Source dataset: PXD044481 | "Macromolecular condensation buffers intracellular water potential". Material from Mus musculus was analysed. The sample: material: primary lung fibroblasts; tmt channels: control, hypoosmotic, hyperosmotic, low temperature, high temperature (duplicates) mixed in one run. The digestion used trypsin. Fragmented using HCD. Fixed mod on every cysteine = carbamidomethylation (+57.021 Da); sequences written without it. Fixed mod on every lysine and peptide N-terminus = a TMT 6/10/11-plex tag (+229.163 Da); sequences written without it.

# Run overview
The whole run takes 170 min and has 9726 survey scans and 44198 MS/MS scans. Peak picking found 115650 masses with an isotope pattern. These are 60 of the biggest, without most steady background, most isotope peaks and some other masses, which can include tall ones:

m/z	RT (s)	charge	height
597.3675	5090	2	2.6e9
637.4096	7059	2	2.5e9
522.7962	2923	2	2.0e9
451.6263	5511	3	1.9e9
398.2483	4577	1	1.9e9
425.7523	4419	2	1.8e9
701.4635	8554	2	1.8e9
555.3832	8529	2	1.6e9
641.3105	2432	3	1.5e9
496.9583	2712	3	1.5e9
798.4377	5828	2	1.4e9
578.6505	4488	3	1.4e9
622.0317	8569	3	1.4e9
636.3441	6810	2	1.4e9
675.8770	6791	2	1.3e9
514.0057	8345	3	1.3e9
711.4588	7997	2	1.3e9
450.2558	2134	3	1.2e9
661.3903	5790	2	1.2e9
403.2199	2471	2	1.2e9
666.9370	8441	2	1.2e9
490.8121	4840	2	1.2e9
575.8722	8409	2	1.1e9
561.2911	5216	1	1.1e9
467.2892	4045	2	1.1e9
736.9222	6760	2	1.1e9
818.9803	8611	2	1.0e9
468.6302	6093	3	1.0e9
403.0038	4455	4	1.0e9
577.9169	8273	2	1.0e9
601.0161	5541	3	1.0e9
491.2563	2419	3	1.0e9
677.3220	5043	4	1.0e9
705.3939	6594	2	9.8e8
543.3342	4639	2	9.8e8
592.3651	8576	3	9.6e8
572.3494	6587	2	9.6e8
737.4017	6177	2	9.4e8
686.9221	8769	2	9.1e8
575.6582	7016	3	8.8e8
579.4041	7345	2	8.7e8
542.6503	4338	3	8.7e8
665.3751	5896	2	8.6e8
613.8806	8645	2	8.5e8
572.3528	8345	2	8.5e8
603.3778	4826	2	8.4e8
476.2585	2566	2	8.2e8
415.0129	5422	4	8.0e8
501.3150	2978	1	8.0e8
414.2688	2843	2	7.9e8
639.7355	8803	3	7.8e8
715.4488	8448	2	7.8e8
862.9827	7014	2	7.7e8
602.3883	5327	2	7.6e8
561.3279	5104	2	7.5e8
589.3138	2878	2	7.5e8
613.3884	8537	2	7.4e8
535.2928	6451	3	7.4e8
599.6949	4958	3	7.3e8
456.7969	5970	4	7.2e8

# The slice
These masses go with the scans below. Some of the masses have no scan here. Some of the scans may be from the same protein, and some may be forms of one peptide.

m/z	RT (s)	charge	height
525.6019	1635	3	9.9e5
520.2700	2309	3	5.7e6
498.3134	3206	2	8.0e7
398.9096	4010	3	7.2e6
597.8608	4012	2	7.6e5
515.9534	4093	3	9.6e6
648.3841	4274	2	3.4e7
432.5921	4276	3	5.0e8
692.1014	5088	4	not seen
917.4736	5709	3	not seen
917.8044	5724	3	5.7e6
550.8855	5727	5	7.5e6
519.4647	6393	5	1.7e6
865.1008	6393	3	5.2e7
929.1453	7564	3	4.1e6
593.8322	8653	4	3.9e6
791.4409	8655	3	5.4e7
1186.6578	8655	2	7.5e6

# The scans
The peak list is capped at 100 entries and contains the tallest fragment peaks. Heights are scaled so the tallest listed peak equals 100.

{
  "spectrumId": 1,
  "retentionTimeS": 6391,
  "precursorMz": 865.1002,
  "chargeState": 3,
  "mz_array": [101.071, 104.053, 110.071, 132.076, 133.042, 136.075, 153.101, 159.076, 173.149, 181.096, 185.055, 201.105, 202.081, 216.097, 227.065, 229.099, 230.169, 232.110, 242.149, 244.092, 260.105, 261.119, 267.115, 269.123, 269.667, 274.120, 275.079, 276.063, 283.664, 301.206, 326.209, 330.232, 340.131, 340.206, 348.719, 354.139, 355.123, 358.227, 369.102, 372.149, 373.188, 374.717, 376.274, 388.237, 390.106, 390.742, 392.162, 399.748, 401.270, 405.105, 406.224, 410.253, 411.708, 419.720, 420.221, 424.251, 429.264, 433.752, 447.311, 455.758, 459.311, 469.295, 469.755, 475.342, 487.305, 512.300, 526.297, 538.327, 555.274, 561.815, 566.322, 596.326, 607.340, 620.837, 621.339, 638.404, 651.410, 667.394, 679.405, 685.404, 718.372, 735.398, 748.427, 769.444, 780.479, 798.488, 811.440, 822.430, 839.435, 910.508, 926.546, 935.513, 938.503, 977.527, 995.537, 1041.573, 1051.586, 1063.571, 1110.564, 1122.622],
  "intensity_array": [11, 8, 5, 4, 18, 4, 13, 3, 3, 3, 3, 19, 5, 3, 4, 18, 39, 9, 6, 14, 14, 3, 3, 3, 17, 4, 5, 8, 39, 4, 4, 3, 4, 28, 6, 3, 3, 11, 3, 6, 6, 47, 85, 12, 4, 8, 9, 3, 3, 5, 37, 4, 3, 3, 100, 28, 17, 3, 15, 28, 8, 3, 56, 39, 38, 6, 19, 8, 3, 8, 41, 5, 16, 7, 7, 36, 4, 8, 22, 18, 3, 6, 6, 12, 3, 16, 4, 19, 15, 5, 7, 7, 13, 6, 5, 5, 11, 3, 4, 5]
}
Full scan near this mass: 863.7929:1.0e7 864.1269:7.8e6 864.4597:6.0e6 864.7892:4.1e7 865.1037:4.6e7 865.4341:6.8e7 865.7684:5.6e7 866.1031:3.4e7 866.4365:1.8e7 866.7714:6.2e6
Candidate: QAHLCVLASNCDEPMYVK
Posterior probability: 0.99
Source protein: Small ribosomal subunit protein eS12 (Rps12, P63323)
Ions assigned: 420.221 is b5++ | 376.274 is y1 | 469.755 is b6++ | 566.322 is b3 | 283.664 is b3++ | 475.342 is y2 | 230.169 is whole tag | 638.404 is y3 | 340.206 is b4++ | 679.405 is b4 | 526.297 is b7++ | 201.105 is int PM-CO | 229.099 is int PM | 133.042 is immonium C(cam) | 429.264 is b2 | 839.435 is b5 | 260.105 is int CV | 938.503 is b6 | 769.444 is y4 | 101.071 is immonium Q | 358.227 is b1 | 1051.586 is b7 | 392.162 is int PMY | 232.110 is int CV-CO | 276.063 is int CD | 561.815 is b8++ | 538.327 is a3 | 104.053 is immonium M | 373.188 is int LCV | 977.527 is y6-H2O | 275.079 is int NC | 405.105 is int CDE | 910.508 is a6 | 1122.622 is b8 | 110.071 is immonium H | 995.537 is y6 | 596.326 is b9-H2O++ | 202.081 is int SN | 136.075 is immonium Y | 1110.564 is y7 | 811.440 is a5 | 274.120 is int LC | 390.106 is int NCD | 651.410 is a4 | 433.752 is y5++ | 411.708 is b5-NH3++ | 330.232 is a1 | 401.270 is a2 | 159.076 is int AS
Likely interfering peptide: ASVPTIQDQASAMQLSQCAK/3 at m/z 864.79, with 388.237 is b2 | 447.311 is y2 | 487.305 is b3 | 607.340 is y3 | 685.404 is b5 | 735.398 is y4 | 798.488 is b6 | 822.430 is y5 | 926.546 is b7 | 935.513 is y6 | 1041.573 is b8 | 1063.571 is y7

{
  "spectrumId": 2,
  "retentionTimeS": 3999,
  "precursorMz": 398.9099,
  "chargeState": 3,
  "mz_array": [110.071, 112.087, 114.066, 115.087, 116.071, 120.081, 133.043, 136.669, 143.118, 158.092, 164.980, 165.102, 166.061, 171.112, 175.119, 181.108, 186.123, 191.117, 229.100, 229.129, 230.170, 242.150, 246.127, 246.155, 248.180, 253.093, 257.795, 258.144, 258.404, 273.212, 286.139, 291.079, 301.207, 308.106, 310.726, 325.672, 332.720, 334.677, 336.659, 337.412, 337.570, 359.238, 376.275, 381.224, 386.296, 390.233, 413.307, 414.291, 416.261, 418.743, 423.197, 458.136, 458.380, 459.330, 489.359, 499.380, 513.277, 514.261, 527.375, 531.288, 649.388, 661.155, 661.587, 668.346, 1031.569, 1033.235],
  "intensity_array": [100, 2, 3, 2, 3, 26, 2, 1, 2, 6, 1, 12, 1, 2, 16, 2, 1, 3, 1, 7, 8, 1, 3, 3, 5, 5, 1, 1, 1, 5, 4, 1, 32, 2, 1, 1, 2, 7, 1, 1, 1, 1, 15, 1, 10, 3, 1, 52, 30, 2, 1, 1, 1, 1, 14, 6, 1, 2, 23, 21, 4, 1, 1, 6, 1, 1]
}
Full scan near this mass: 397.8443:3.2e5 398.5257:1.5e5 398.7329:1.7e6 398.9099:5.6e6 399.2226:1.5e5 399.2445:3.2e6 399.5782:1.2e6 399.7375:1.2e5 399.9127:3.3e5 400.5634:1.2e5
Candidate: ALIHDGLAR
Posterior probability: 0.99
Source protein: Small ribosomal subunit protein eS12 (Rps12, P63323)
Ions assigned: 110.071 is immonium H | 414.291 is b2 | 301.207 is b1 | 416.261 is y4 | 527.375 is b3 | 531.288 is y5 | 175.119 is y1 | 386.296 is a2 | 230.170 is whole tag | 229.129 is y2-NH3 | 334.677 is y6++ | 499.380 is a3 | 668.346 is y6 | 158.092 is y1-NH3 | 273.212 is a1 | 253.093 is int HD | 286.139 is int DGL | 390.233 is b5++ | 246.155 is y2 | 418.743 is b6++ | 112.087 is immonium R-NH3 | 171.112 is int GL | 332.720 is b4++ | 514.261 is y5-NH3 | 143.118 is int GL-CO | 359.238 is y3 | 242.150 is int GLA | 513.277 is y5-H2O | 423.197 is int IHDG | 325.672 is y6-H2O++

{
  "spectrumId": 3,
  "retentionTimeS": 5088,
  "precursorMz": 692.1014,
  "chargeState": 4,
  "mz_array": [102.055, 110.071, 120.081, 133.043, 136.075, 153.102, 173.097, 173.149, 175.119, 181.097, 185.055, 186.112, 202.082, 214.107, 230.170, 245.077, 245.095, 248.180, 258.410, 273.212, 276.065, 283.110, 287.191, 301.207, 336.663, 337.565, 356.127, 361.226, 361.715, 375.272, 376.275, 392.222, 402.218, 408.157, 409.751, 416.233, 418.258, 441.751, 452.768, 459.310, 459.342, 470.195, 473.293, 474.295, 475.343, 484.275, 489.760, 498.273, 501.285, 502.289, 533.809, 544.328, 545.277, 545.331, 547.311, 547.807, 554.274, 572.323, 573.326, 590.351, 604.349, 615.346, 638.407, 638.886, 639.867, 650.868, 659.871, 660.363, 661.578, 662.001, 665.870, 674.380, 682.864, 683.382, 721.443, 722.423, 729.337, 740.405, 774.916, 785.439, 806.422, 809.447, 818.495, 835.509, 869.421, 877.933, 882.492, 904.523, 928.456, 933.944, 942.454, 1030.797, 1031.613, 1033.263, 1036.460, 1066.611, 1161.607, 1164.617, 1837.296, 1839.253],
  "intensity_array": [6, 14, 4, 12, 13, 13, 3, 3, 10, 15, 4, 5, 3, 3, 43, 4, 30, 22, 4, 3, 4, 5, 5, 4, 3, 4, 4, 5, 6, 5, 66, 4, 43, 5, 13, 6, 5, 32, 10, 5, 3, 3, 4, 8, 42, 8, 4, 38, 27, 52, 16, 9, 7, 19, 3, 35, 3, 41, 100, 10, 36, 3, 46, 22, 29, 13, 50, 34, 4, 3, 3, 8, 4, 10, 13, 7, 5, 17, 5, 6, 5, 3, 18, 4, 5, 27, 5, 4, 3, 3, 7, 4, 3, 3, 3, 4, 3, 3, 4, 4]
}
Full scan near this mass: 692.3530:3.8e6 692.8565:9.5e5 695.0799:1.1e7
Compared with scan 1, the neutral mass is about 172.10 Da heavier. The peaks in common include scan 1's y1, y2 and y3.
Candidate: RQAHLCVLASNCDEPM[+15.9949]YVK
Posterior probability: 0.99
Source protein: Small ribosomal subunit protein eS12 (Rps12, P63323)
Ions assigned: 376.275 is y1 | 638.407 is y3 | 230.170 is whole tag | 475.343 is y2 | 498.273 is b6++ | 604.349 is b8++ | 547.807 is b7++ | 441.751 is y5++ | 639.867 is b9++ | 877.933 is b13++ | 818.495 is y5-CH4SO | 740.405 is b11++ | 110.071 is immonium H | 721.443 is y4-CH4SO | 409.751 is y5-CH4SO++ | 136.075 is immonium Y | 133.043 is immonium C(cam) | 683.382 is b10++ | 674.380 is b10-H2O++ | 942.454 is b14++ | 722.423 is b4 | 361.715 is b4++ | 785.439 is y4 | 102.055 is immonium E | 882.492 is y5 | 869.421 is b13-NH3++ | 418.258 is b5++ | 408.157 is int PM[+15.9949]Y | 835.509 is b5 | 489.760 is b6-NH3++ | 933.944 is b14-NH3++

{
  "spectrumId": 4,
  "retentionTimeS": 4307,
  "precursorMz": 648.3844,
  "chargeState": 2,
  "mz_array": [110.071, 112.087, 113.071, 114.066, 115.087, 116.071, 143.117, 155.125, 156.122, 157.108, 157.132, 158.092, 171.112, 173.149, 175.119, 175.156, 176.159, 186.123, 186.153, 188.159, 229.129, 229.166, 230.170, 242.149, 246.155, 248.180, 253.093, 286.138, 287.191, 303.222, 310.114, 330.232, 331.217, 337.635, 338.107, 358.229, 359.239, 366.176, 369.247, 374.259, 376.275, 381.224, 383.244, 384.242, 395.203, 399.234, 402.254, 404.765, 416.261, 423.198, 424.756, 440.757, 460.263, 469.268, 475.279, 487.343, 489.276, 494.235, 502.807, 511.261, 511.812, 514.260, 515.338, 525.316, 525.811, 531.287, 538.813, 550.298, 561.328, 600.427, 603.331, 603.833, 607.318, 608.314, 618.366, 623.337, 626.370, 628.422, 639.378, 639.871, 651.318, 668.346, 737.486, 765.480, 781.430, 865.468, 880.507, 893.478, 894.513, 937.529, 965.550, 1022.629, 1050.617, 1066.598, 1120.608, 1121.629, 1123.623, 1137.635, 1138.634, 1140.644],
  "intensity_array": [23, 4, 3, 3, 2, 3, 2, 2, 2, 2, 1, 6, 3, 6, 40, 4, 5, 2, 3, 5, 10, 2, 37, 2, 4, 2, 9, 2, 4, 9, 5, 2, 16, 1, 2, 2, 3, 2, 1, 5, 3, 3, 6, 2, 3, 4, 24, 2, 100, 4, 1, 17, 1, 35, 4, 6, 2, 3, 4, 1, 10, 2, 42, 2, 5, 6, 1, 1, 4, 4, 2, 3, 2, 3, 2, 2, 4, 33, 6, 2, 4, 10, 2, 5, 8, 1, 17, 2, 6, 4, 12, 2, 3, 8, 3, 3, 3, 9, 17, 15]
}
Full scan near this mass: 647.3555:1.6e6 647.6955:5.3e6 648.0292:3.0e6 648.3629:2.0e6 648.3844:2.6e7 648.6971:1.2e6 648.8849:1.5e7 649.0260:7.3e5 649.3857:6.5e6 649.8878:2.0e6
Compared with scan 2, this peptide measures about 101.05 Da heavier. Shared peaks include scan 2's y1, y2, y3, y4, y5 and y6. Shifted by that mass, divided by the ion's charge: that scan's b1 to 402.254 (b2 here), b2 to 515.338 (b3 here), b3 to 628.422 (b4 here), b4++ to 383.244 (b5++ here), b5++ to 440.757 (b6++ here).
Candidate: TALIHDGLAR
Posterior probability: 0.99
Source protein: Small ribosomal subunit protein eS12 (Rps12, P63323)
Ions assigned: 416.261 is y4 | 515.338 is b3 | 175.119 is y1 | 230.170 is whole tag | 469.268 is b7++ | 628.422 is b4 | 402.254 is b2 | 110.071 is immonium H | 880.507 is b6 | 440.757 is b6++ | 331.217 is b1 | 965.550 is y9 | 229.129 is y2-NH3 | 668.346 is y6 | 253.093 is int HD | 303.222 is a1 | 781.430 is y7 | 383.244 is b5++ | 487.343 is a3 | 158.092 is y1-NH3 | 894.513 is y8 | 639.378 is precursor-H2O++ | 531.287 is y5 | 525.811 is b8++ | 374.259 is a2 | 310.114 is int HDG | 765.480 is b5 | 600.427 is a4 | 561.328 is b9++ | 399.234 is y4-NH3 | 937.529 is b7 | 112.087 is immonium R-NH3 | 651.318 is y6-NH3 | 423.198 is int IHDG | 246.155 is y2 | 171.112 is int GL | 1050.617 is b8 | 359.239 is y3 | 286.138 is int DGL | 737.486 is a5 | 514.260 is y5-NH3 | 242.149 is int GLA | 639.871 is precursor-NH3++ | 157.108 is y1-H2O | 384.242 is b2-H2O | 366.176 is int IHD | 143.117 is int GL-CO | 460.263 is b7-H2O++

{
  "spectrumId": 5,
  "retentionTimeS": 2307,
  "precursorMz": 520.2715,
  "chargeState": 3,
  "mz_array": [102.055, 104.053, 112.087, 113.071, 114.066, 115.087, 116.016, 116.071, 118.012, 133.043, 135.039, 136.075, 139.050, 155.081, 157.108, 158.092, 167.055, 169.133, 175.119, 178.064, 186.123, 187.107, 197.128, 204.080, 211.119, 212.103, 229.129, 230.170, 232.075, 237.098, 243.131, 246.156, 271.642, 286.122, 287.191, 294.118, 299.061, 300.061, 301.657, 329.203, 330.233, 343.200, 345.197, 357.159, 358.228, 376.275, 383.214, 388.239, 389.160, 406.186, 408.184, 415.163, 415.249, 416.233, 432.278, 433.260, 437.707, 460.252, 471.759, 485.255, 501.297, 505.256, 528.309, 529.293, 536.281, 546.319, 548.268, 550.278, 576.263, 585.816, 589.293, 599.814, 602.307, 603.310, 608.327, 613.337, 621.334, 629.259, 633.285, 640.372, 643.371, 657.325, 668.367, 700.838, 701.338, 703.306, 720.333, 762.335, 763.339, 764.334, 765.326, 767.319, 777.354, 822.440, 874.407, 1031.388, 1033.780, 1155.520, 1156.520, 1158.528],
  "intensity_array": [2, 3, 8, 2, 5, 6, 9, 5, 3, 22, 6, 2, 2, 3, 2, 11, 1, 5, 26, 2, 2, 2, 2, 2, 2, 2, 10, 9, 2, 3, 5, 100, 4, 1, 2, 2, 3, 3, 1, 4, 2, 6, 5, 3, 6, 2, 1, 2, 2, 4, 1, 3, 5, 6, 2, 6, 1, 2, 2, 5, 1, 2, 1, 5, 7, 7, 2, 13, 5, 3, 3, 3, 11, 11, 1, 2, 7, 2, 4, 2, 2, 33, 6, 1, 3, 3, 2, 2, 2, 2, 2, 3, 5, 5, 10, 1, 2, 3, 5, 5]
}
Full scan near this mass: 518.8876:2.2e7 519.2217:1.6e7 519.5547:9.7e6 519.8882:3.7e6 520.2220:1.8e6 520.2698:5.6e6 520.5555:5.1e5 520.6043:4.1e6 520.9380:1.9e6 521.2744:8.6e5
Candidate: GAGNRPGMEVDAR
Posterior probability: 0.99
Source protein: Dihydropyrimidinase-like 3 (Dpysl3, E9PWE8)
Ions assigned: 246.156 is y2 | 657.325 is b11++ | 175.119 is y1 | 550.278 is b9++ | 158.092 is y1-NH3 | 874.407 is y8 | 229.129 is y2-NH3 | 230.170 is whole tag | 112.087 is immonium R-NH3 | 668.367 is b5-NH3 | 343.200 is b5++ | 358.228 is b2 | 777.354 is y7 | 415.249 is b3 | 822.440 is b7-NH3 | 529.293 is b4 | 104.053 is immonium M | 155.081 is int PG | 415.163 is int PGME | 589.293 is y5 | 599.814 is b10++ | 703.306 is y6-NH3 | 330.233 is a2 | 629.259 is int PGMEVD | 460.252 is y4 | 287.191 is b1 | 157.108 is y1-H2O | 102.055 is immonium E | 720.333 is y6 | 383.214 is b6-NH3++ | 437.707 is y8++ | 286.122 is int PGM | 501.297 is a4
Likely interfering peptide: DACGCCPVCAR/3 at m/z 518.89, with 406.186 is y3 | 416.233 is b2 | 505.256 is y4 | 576.263 is b3 | 602.307 is y5 | 633.285 is b4 | 762.335 is y6

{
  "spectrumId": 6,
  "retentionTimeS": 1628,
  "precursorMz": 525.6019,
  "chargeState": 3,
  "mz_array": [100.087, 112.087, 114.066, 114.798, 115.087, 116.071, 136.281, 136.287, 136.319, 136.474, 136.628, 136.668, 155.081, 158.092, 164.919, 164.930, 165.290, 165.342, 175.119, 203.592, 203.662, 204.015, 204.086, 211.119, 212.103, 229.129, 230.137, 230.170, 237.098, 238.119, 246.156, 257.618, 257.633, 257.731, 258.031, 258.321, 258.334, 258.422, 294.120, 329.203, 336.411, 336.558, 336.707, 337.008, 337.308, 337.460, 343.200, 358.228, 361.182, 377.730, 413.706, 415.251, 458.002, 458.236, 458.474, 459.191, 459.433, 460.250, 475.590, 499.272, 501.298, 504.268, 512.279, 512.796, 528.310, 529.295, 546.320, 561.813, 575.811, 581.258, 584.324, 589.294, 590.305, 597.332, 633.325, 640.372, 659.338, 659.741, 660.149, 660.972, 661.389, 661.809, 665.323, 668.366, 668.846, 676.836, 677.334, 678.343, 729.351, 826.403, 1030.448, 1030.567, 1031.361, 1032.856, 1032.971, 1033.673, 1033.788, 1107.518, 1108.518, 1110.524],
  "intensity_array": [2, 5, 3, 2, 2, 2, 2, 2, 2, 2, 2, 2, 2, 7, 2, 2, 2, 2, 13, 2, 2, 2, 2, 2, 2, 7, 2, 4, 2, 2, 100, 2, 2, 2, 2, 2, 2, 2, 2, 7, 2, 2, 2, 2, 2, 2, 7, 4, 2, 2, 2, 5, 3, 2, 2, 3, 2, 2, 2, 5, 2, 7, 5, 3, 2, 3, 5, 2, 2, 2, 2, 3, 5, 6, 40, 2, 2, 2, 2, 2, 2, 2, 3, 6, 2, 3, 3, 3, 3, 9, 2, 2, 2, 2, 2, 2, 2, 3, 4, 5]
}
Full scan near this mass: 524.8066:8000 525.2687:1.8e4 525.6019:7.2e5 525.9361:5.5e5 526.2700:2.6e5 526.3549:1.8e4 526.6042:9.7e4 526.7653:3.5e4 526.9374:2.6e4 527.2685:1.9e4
Compared with scan 5, this peptide measures about 15.99 Da heavier. Recurring here: scan 5's b2, b3, b4, b5++, y1, y2, y4 and y5. Moved by the same mass, divided by the ion's charge: scan 5's b11++ to 665.323.
Candidate: GAGNRPGM[+15.9949]EVDAR
Posterior probability: 0.98
Source protein: Dihydropyrimidinase-like 3 (Dpysl3, E9PWE8)
Ions assigned: 246.156 is y2 | 175.119 is y1 | 826.403 is y8-CH4SO | 229.129 is y2-NH3 | 158.092 is y1-NH3 | 504.268 is precursor-CH4SO+++ | 343.200 is b5++ | 668.366 is b5-NH3 | 415.251 is b3 | 112.087 is immonium R-NH3 | 230.170 is whole tag | 358.228 is b2 | 665.323 is b11++ | 529.295 is b4 | 589.294 is y5 | 729.351 is y7-CH4SO | 501.298 is a4 | 361.182 is y3 | 460.250 is y4

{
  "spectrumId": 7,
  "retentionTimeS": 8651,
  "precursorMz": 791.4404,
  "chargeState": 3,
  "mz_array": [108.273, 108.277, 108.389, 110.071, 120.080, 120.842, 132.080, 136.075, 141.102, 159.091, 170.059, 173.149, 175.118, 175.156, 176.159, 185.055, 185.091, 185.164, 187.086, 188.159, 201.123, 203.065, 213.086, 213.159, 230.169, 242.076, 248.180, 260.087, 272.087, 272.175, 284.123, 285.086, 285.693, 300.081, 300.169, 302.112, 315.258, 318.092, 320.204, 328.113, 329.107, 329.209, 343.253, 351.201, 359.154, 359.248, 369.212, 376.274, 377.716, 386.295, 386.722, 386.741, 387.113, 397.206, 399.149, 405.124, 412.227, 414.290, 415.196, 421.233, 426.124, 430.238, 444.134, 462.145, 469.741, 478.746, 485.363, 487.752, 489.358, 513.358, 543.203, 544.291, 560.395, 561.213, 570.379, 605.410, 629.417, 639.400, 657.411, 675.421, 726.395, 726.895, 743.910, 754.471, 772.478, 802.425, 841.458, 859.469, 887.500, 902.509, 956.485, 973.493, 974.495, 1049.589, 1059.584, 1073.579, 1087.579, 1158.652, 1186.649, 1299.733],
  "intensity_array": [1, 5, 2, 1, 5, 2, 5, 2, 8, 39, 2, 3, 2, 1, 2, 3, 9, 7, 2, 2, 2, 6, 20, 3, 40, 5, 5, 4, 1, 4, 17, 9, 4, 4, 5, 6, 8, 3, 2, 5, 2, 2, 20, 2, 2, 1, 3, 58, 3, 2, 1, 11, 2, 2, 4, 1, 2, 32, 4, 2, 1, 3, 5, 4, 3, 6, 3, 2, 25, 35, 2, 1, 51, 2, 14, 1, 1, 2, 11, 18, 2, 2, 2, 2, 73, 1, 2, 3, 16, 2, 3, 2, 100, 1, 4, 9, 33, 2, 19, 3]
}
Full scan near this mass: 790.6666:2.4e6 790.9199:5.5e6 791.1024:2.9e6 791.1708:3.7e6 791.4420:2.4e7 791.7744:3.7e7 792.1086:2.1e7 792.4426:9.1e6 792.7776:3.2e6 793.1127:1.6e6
Candidate: IAVGSDSDLVIWDPDALK
Posterior probability: 0.99
Source protein: Dihydropyrimidinase-like 3 (Dpysl3, E9PWE8)
Ions assigned: 974.495 is b8 | 772.478 is y5 | 376.274 is y1 | 560.395 is y3 | 230.169 is whole tag | 159.091 is immonium W | 513.358 is b3 | 1087.579 is b9 | 414.290 is b2 | 489.358 is y2 | 213.086 is int DP | 343.253 is b1 | 1186.649 is b10 | 675.421 is y4 | 284.123 is int PDA | 887.500 is y6 | 570.379 is b4 | 657.411 is b5 | 386.741 is y5++ | 1073.579 is y7 | 185.091 is int DP-CO | 315.258 is a1 | 185.164 is int LV-CO | 302.112 is int WD | 203.065 is int SD | 242.076 is int GSD-H2O | 328.113 is int DPD | 300.169 is int IW | 300.081 is int DSD-H2O | 272.175 is int IW-CO | 415.196 is int IWD | 260.087 is int GSD | 399.149 is int DPDA | 1059.584 is a9 | 956.485 is b8-H2O | 1299.733 is b11 | 185.055 is int SD-H2O | 859.469 is b7 | 213.159 is int LV | 485.363 is a3 | 318.092 is int DSD | 1158.652 is a10 | 329.209 is y4-H2O++ | 397.206 is int PDAL | 386.295 is a2 | 639.400 is b5-H2O | 359.154 is int VGSD | 841.458 is b7-H2O | 629.417 is a5 | 405.124 is int SDSD | 359.248 is y1-NH3

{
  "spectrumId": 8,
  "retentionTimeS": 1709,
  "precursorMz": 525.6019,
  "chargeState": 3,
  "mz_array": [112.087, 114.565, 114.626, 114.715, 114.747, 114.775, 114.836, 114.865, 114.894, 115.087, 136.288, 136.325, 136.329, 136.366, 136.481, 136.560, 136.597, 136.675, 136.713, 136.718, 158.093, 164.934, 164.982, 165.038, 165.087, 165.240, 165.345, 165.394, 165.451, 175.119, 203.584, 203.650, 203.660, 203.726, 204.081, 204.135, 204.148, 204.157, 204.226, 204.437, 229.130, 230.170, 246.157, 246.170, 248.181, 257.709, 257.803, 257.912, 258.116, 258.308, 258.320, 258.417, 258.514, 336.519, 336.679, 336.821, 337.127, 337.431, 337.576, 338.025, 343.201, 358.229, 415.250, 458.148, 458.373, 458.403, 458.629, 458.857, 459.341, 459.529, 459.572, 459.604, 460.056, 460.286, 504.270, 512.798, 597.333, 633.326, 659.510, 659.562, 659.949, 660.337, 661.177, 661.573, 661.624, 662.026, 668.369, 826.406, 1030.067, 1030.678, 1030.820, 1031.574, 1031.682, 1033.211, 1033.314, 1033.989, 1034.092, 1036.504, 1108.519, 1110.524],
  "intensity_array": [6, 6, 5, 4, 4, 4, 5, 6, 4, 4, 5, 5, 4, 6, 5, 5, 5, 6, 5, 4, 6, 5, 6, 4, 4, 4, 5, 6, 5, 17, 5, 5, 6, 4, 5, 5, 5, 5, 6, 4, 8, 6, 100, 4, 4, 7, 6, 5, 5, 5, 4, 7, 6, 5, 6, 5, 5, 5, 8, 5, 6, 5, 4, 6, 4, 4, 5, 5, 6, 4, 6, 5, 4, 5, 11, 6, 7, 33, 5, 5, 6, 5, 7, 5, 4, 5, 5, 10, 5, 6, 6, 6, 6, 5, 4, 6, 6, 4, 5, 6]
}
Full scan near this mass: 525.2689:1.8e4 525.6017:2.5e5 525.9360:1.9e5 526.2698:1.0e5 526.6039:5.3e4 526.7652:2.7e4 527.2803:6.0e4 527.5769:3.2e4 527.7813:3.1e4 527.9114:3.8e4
Same precursor as scan 6. Recurring here: that scan's b2, b3, b5++, y1 and y2.
Candidate: GAGNRPGM[+15.9949]EVDAR
Posterior probability: 0.90
Source protein: Dihydropyrimidinase-like 3 (Dpysl3, E9PWE8)
Ions assigned: 246.157 is y2 | 175.119 is y1 | 504.270 is precursor-CH4SO+++ | 826.406 is y8-CH4SO | 229.130 is y2-NH3 | 230.170 is whole tag | 343.201 is b5++ | 112.087 is immonium R-NH3 | 158.093 is y1-NH3 | 358.229 is b2 | 668.369 is b5-NH3 | 415.250 is b3

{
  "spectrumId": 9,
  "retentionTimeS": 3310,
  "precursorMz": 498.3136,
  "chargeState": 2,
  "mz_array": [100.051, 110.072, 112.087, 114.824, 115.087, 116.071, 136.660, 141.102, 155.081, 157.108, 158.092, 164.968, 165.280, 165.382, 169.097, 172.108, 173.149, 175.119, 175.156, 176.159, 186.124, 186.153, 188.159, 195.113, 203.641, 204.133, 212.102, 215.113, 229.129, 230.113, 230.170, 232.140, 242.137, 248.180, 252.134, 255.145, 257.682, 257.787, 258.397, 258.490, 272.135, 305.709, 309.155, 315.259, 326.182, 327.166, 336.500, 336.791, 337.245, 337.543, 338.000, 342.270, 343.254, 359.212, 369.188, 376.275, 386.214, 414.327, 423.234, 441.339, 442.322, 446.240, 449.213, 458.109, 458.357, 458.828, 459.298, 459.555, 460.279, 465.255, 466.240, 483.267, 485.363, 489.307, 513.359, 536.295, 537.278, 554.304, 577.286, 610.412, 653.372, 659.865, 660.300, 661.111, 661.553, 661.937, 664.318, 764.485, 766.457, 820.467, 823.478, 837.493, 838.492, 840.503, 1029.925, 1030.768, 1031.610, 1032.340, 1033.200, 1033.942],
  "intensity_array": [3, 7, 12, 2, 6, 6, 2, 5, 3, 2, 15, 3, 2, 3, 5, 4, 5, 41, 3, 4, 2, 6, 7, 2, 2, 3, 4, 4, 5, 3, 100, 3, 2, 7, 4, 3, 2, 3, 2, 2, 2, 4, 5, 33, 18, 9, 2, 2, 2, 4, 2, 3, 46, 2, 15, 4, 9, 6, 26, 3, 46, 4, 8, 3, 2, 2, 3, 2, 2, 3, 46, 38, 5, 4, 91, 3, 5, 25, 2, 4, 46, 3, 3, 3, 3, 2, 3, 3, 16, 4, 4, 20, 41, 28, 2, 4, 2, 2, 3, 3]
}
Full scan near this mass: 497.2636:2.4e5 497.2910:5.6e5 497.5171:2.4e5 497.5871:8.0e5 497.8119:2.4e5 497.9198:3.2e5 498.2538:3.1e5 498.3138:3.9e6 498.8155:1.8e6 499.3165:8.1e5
Candidate: IVAPPGGR
Posterior probability: 0.99
Source protein: Dihydropyrimidinase-like 3 (Dpysl3, E9PWE8) (or a close relative)
Ions assigned: 230.170 is whole tag | 513.359 is b3 | 466.240 is y5-NH3 | 653.372 is y7 | 343.254 is b1 | 442.322 is b2 | 175.119 is y1 | 483.267 is y5 | 315.259 is a1 | 554.304 is y6 | 158.092 is y1-NH3 | 369.188 is y4-NH3 | 112.087 is immonium R-NH3 | 386.214 is y4 | 414.327 is a2 | 141.102 is int AP-CO | 485.363 is a3 | 537.278 is y6-NH3 | 309.155 is int PPGG | 169.097 is int AP | 610.412 is b4 | 252.134 is int PPG | 215.113 is y2-NH3 | 489.307 is precursor-H2O++ | 212.102 is int PGG | 764.485 is b6 | 232.140 is y2 | 155.081 is int PG | 272.135 is y3-NH3 | 157.108 is y1-H2O | 242.137 is y5++ | 195.113 is int PP

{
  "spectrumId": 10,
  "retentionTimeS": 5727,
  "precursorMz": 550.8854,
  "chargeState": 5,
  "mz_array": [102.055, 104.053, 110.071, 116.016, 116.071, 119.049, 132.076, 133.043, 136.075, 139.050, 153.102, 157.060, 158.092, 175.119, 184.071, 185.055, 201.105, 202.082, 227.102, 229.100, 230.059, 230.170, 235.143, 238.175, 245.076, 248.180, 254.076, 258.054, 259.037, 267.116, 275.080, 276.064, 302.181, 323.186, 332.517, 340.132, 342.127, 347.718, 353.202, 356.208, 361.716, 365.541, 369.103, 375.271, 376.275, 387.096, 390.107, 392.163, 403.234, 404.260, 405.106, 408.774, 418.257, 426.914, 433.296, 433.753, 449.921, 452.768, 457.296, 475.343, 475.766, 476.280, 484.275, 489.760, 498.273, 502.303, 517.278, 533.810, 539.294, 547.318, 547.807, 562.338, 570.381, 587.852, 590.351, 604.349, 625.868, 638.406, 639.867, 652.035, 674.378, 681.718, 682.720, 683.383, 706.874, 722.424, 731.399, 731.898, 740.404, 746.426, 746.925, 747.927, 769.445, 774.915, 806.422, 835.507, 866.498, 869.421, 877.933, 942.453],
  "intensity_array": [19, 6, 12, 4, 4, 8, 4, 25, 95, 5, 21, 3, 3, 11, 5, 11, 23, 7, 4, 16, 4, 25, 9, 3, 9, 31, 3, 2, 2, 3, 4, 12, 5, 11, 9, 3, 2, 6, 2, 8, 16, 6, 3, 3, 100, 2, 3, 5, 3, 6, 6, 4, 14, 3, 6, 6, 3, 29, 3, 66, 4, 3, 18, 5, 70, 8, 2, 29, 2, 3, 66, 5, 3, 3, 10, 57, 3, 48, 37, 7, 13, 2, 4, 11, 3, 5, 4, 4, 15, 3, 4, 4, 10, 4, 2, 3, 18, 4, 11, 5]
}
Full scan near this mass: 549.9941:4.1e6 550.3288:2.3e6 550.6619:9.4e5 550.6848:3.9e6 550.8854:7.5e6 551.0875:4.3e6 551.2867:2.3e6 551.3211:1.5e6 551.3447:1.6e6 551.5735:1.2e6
Candidate: RQAHLCVLASNCDEPMYVK via the M+1 peak
Posterior probability: 0.99
Source protein: Small ribosomal subunit protein eS12 (Rps12, P63323)
Ions assigned: 376.275 is y1 | 136.075 is immonium Y | 498.273 is b6++ | 547.807 is b7++ | 475.343 is y2 | 604.349 is b8++ | 638.406 is y3 | 639.867 is b9++ | 230.170 is whole tag | 133.043 is immonium C(cam) | 201.105 is int PM-CO | 102.055 is immonium E | 866.498 is y5 | 229.100 is int PM | 361.716 is b4++ | 740.404 is b11++ | 418.257 is b5++ | 674.378 is b10-H2O++ | 110.071 is immonium H | 276.064 is int CD | 683.383 is b10++ | 877.933 is b13++ | 769.445 is y4 | 332.517 is b6+++ | 245.076 is int DE | 202.082 is int SN | 104.053 is immonium M | 405.106 is int CDE | 433.753 is y5++ | 365.541 is b7+++ | 184.071 is int SN-H2O | 942.453 is b14++ | 392.163 is int PMY | 722.424 is b4 | 489.760 is b6-NH3++ | 227.102 is int EP | 869.421 is b13-NH3++ | 731.898 is b11-NH3++ | 275.080 is int NC | 731.399 is b11-H2O++ | 426.914 is b9+++ | 390.107 is int NCD | 238.175 is y2++ | 835.507 is b5 | 403.234 is b8+++ | 353.202 is b4-NH3++ | 342.127 is int DEP | 539.294 is b7-NH3++ | 387.096 is int CDE-H2O

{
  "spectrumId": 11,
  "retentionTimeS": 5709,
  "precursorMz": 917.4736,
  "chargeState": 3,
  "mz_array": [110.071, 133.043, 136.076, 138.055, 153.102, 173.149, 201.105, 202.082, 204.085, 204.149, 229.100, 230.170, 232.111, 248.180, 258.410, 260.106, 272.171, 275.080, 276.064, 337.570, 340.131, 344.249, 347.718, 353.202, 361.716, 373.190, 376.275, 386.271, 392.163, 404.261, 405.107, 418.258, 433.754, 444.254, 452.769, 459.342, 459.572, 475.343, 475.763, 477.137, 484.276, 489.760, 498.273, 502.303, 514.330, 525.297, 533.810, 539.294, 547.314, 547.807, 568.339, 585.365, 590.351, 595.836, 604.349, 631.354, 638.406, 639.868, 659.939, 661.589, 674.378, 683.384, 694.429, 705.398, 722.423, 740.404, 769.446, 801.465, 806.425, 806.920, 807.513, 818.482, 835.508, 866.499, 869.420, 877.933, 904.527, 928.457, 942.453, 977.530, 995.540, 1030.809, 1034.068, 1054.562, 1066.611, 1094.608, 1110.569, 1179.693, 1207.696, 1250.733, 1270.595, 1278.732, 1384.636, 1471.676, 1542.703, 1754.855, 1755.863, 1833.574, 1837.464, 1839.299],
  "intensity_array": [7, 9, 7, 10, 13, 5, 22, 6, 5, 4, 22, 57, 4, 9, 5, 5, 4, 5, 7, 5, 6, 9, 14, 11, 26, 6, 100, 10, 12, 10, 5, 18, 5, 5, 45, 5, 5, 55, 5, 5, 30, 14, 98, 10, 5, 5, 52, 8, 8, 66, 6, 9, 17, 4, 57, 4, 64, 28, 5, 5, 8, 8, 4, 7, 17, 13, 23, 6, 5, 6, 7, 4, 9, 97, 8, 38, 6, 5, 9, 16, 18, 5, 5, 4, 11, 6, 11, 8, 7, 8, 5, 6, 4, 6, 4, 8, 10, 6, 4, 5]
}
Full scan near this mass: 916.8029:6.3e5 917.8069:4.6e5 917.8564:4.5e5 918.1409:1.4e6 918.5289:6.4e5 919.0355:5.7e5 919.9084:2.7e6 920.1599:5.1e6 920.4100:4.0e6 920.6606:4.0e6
Candidate: RQAHLCVLASNCDEPMYVK via the M+1 peak
Posterior probability: 0.99
Source protein: Small ribosomal subunit protein eS12 (Rps12, P63323)
Ions assigned: 376.275 is y1 | 498.273 is b6++ | 866.499 is y5 | 547.807 is b7++ | 638.406 is y3 | 230.170 is whole tag | 604.349 is b8++ | 475.343 is y2 | 877.933 is b13++ | 639.868 is b9++ | 361.716 is b4++ | 769.446 is y4 | 229.100 is int PM | 201.105 is int PM-CO | 418.258 is b5++ | 995.540 is b6 | 722.423 is b4 | 977.530 is b6-H2O | 489.760 is b6-NH3++ | 740.404 is b11++ | 392.163 is int PMY | 1066.611 is a7 | 1110.569 is y7 | 353.202 is b4-NH3++ | 386.271 is b1 | 1755.863 is b13 13C | 942.453 is b14++ | 585.365 is b3 | 133.043 is immonium C(cam) | 835.508 is b5 | 683.384 is b10++ | 539.294 is b7-NH3++ | 869.420 is b13-NH3++ | 1754.855 is b13 | 674.378 is b10-H2O++ | 1179.693 is a8 | 1250.733 is a9 | 276.064 is int CD | 705.398 is b4-NH3 | 110.071 is immonium H | 807.513 is a5 | 136.076 is immonium Y | 1207.696 is b8 | 1471.676 is y10 | 373.190 is int LCV | 1278.732 is b9 | 568.339 is b3-NH3 | 202.082 is int SN | 1094.608 is b7 | 275.080 is int NC | 1270.595 is y8 | 405.107 is int CDE | 433.754 is y5++ | 477.137 is int SNCD | 514.330 is b2 | 260.106 is int CV | 595.836 is b8-NH3++ | 818.482 is b5-NH3 | 631.354 is b9-NH3++ | 694.429 is a4 | 1384.636 is y9 | 1542.703 is y11 | 232.111 is int CV-CO

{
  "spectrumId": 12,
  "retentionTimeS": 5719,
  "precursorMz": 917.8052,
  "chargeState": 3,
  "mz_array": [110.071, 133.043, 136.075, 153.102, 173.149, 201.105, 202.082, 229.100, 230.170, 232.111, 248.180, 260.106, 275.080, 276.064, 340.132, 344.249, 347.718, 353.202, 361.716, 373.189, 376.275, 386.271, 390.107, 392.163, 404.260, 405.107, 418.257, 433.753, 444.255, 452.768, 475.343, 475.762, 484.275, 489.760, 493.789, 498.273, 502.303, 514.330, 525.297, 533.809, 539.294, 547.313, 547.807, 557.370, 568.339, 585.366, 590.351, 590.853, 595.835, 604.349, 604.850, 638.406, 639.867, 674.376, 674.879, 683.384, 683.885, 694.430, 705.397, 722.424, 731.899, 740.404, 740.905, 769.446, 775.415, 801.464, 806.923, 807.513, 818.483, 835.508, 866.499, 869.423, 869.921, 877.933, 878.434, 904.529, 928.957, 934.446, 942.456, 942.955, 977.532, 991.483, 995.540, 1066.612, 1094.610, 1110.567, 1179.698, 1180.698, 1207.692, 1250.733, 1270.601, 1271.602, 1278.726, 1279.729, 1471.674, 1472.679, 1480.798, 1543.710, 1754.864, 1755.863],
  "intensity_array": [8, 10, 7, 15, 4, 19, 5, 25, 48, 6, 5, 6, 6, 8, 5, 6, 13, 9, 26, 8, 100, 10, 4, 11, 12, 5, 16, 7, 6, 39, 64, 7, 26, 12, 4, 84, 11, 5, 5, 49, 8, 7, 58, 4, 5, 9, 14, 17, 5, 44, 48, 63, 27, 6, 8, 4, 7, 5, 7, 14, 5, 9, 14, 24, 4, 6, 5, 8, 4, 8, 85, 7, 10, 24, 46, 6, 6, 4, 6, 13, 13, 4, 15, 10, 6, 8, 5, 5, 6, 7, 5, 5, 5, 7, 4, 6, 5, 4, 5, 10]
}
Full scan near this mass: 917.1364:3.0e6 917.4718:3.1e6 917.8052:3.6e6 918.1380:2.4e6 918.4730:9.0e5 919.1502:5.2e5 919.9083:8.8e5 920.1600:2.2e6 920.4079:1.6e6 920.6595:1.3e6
Candidate: RQAHLCVLASNCDEPMYVK via the M+2 peak
Posterior probability: 0.90
Not ruled out: RQAHLCVLASN[+0.9840]CDEPMYVK via the M+1 peak [0.05]
Source protein: Small ribosomal subunit protein eS12 (Rps12, P63323)
Ions assigned for the leading candidate: 376.275 is y1 | 866.499 is y5 | 498.273 is b6++ | 475.343 is y2 | 638.406 is y3 | 547.807 is b7++ | 230.170 is whole tag | 604.850 is b8++ 13C | 878.434 is b13++ 13C | 604.349 is b8++ | 639.867 is b9++ | 361.716 is b4++ | 229.100 is int PM | 769.446 is y4 | 877.933 is b13++ | 201.105 is int PM-CO | 418.257 is b5++ | 995.540 is b6 | 722.424 is b4 | 740.905 is b11++ 13C | 942.955 is b14++ 13C | 977.532 is b6-H2O | 489.760 is b6-NH3++ | 392.163 is int PMY | 133.043 is immonium C(cam) | 1755.863 is b13 13C | 1066.612 is a7 | 869.921 is b13-NH3++ 13C | 386.271 is b1 | 740.404 is b11++ | 353.202 is b4-NH3++ | 585.366 is b3 | 1110.567 is y7 | 835.508 is b5 | 276.064 is int CD | 807.513 is a5 | 674.879 is b10-H2O++ 13C | 539.294 is b7-NH3++ | 373.189 is int LCV | 110.071 is immonium H | 136.075 is immonium Y | 705.397 is b4-NH3 | 683.885 is b10++ 13C | 433.753 is y5++ | 1250.733 is a9 | 869.423 is b13-NH3++ | 1279.729 is b9 13C | 1207.692 is b8 | 674.376 is b10-H2O++ | 275.080 is int NC | 260.106 is int CV | 1094.610 is b7 | 1472.679 is y10 13C | 232.111 is int CV-CO | 942.456 is b14++ | 568.339 is b3-NH3 | 405.107 is int CDE | 514.330 is b2 | 1754.864 is b13 | 1278.726 is b9 | 1271.602 is y8 13C | 1180.698 is a8 13C | 1179.698 is a8 | 694.430 is a4 | 1270.601 is y8 | 202.082 is int SN | 595.835 is b8-NH3++ | 557.370 is a3 | 683.384 is b10++ | 390.107 is int NCD | 818.483 is b5-NH3 | 1471.674 is y10

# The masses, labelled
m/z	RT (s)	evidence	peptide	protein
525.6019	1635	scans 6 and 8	GAGNRPGM[+15.9949]EVDAR	Dpysl3
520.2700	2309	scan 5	GAGNRPGMEVDAR	Dpysl3
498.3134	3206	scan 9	IVAPPGGR	Dpysl3 (or a close relative)
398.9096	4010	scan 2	ALIHDGLAR	Rps12
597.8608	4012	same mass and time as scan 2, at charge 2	ALIHDGLAR	Rps12
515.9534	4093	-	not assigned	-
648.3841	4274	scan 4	TALIHDGLAR	Rps12
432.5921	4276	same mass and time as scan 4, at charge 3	TALIHDGLAR	Rps12
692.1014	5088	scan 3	RQAHLCVLASNCDEPM[+15.9949]YVK	Rps12
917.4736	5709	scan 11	RQAHLCVLASNCDEPMYVK via the M+1 peak	Rps12
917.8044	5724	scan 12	RQAHLCVLASNCDEPMYVK via the M+2 peak	Rps12
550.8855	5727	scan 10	RQAHLCVLASNCDEPMYVK via the M+1 peak	Rps12
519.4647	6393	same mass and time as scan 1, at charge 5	QAHLCVLASNCDEPMYVK	Rps12
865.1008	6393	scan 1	QAHLCVLASNCDEPMYVK	Rps12
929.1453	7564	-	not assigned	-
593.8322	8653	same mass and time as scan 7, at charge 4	IAVGSDSDLVIWDPDALK	Dpysl3
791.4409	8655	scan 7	IAVGSDSDLVIWDPDALK	Dpysl3
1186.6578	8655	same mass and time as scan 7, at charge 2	IAVGSDSDLVIWDPDALK	Dpysl3

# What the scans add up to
- Scans 1, 2, 3, 4, 10, 11 and 12: 4 peptides of Small ribosomal subunit protein eS12 (Rps12, P63323). These scans cover residues 24-33 and 45-63 of its 132 residues.
- Scans 5, 6, 7, 8 and 9: 3 peptides of Dihydropyrimidinase-like 3 (Dpysl3, E9PWE8). These scans cover residues 74-86, 514-531 and 669-676 of its 683 residues. 1 of the peptides could also come from a close relative.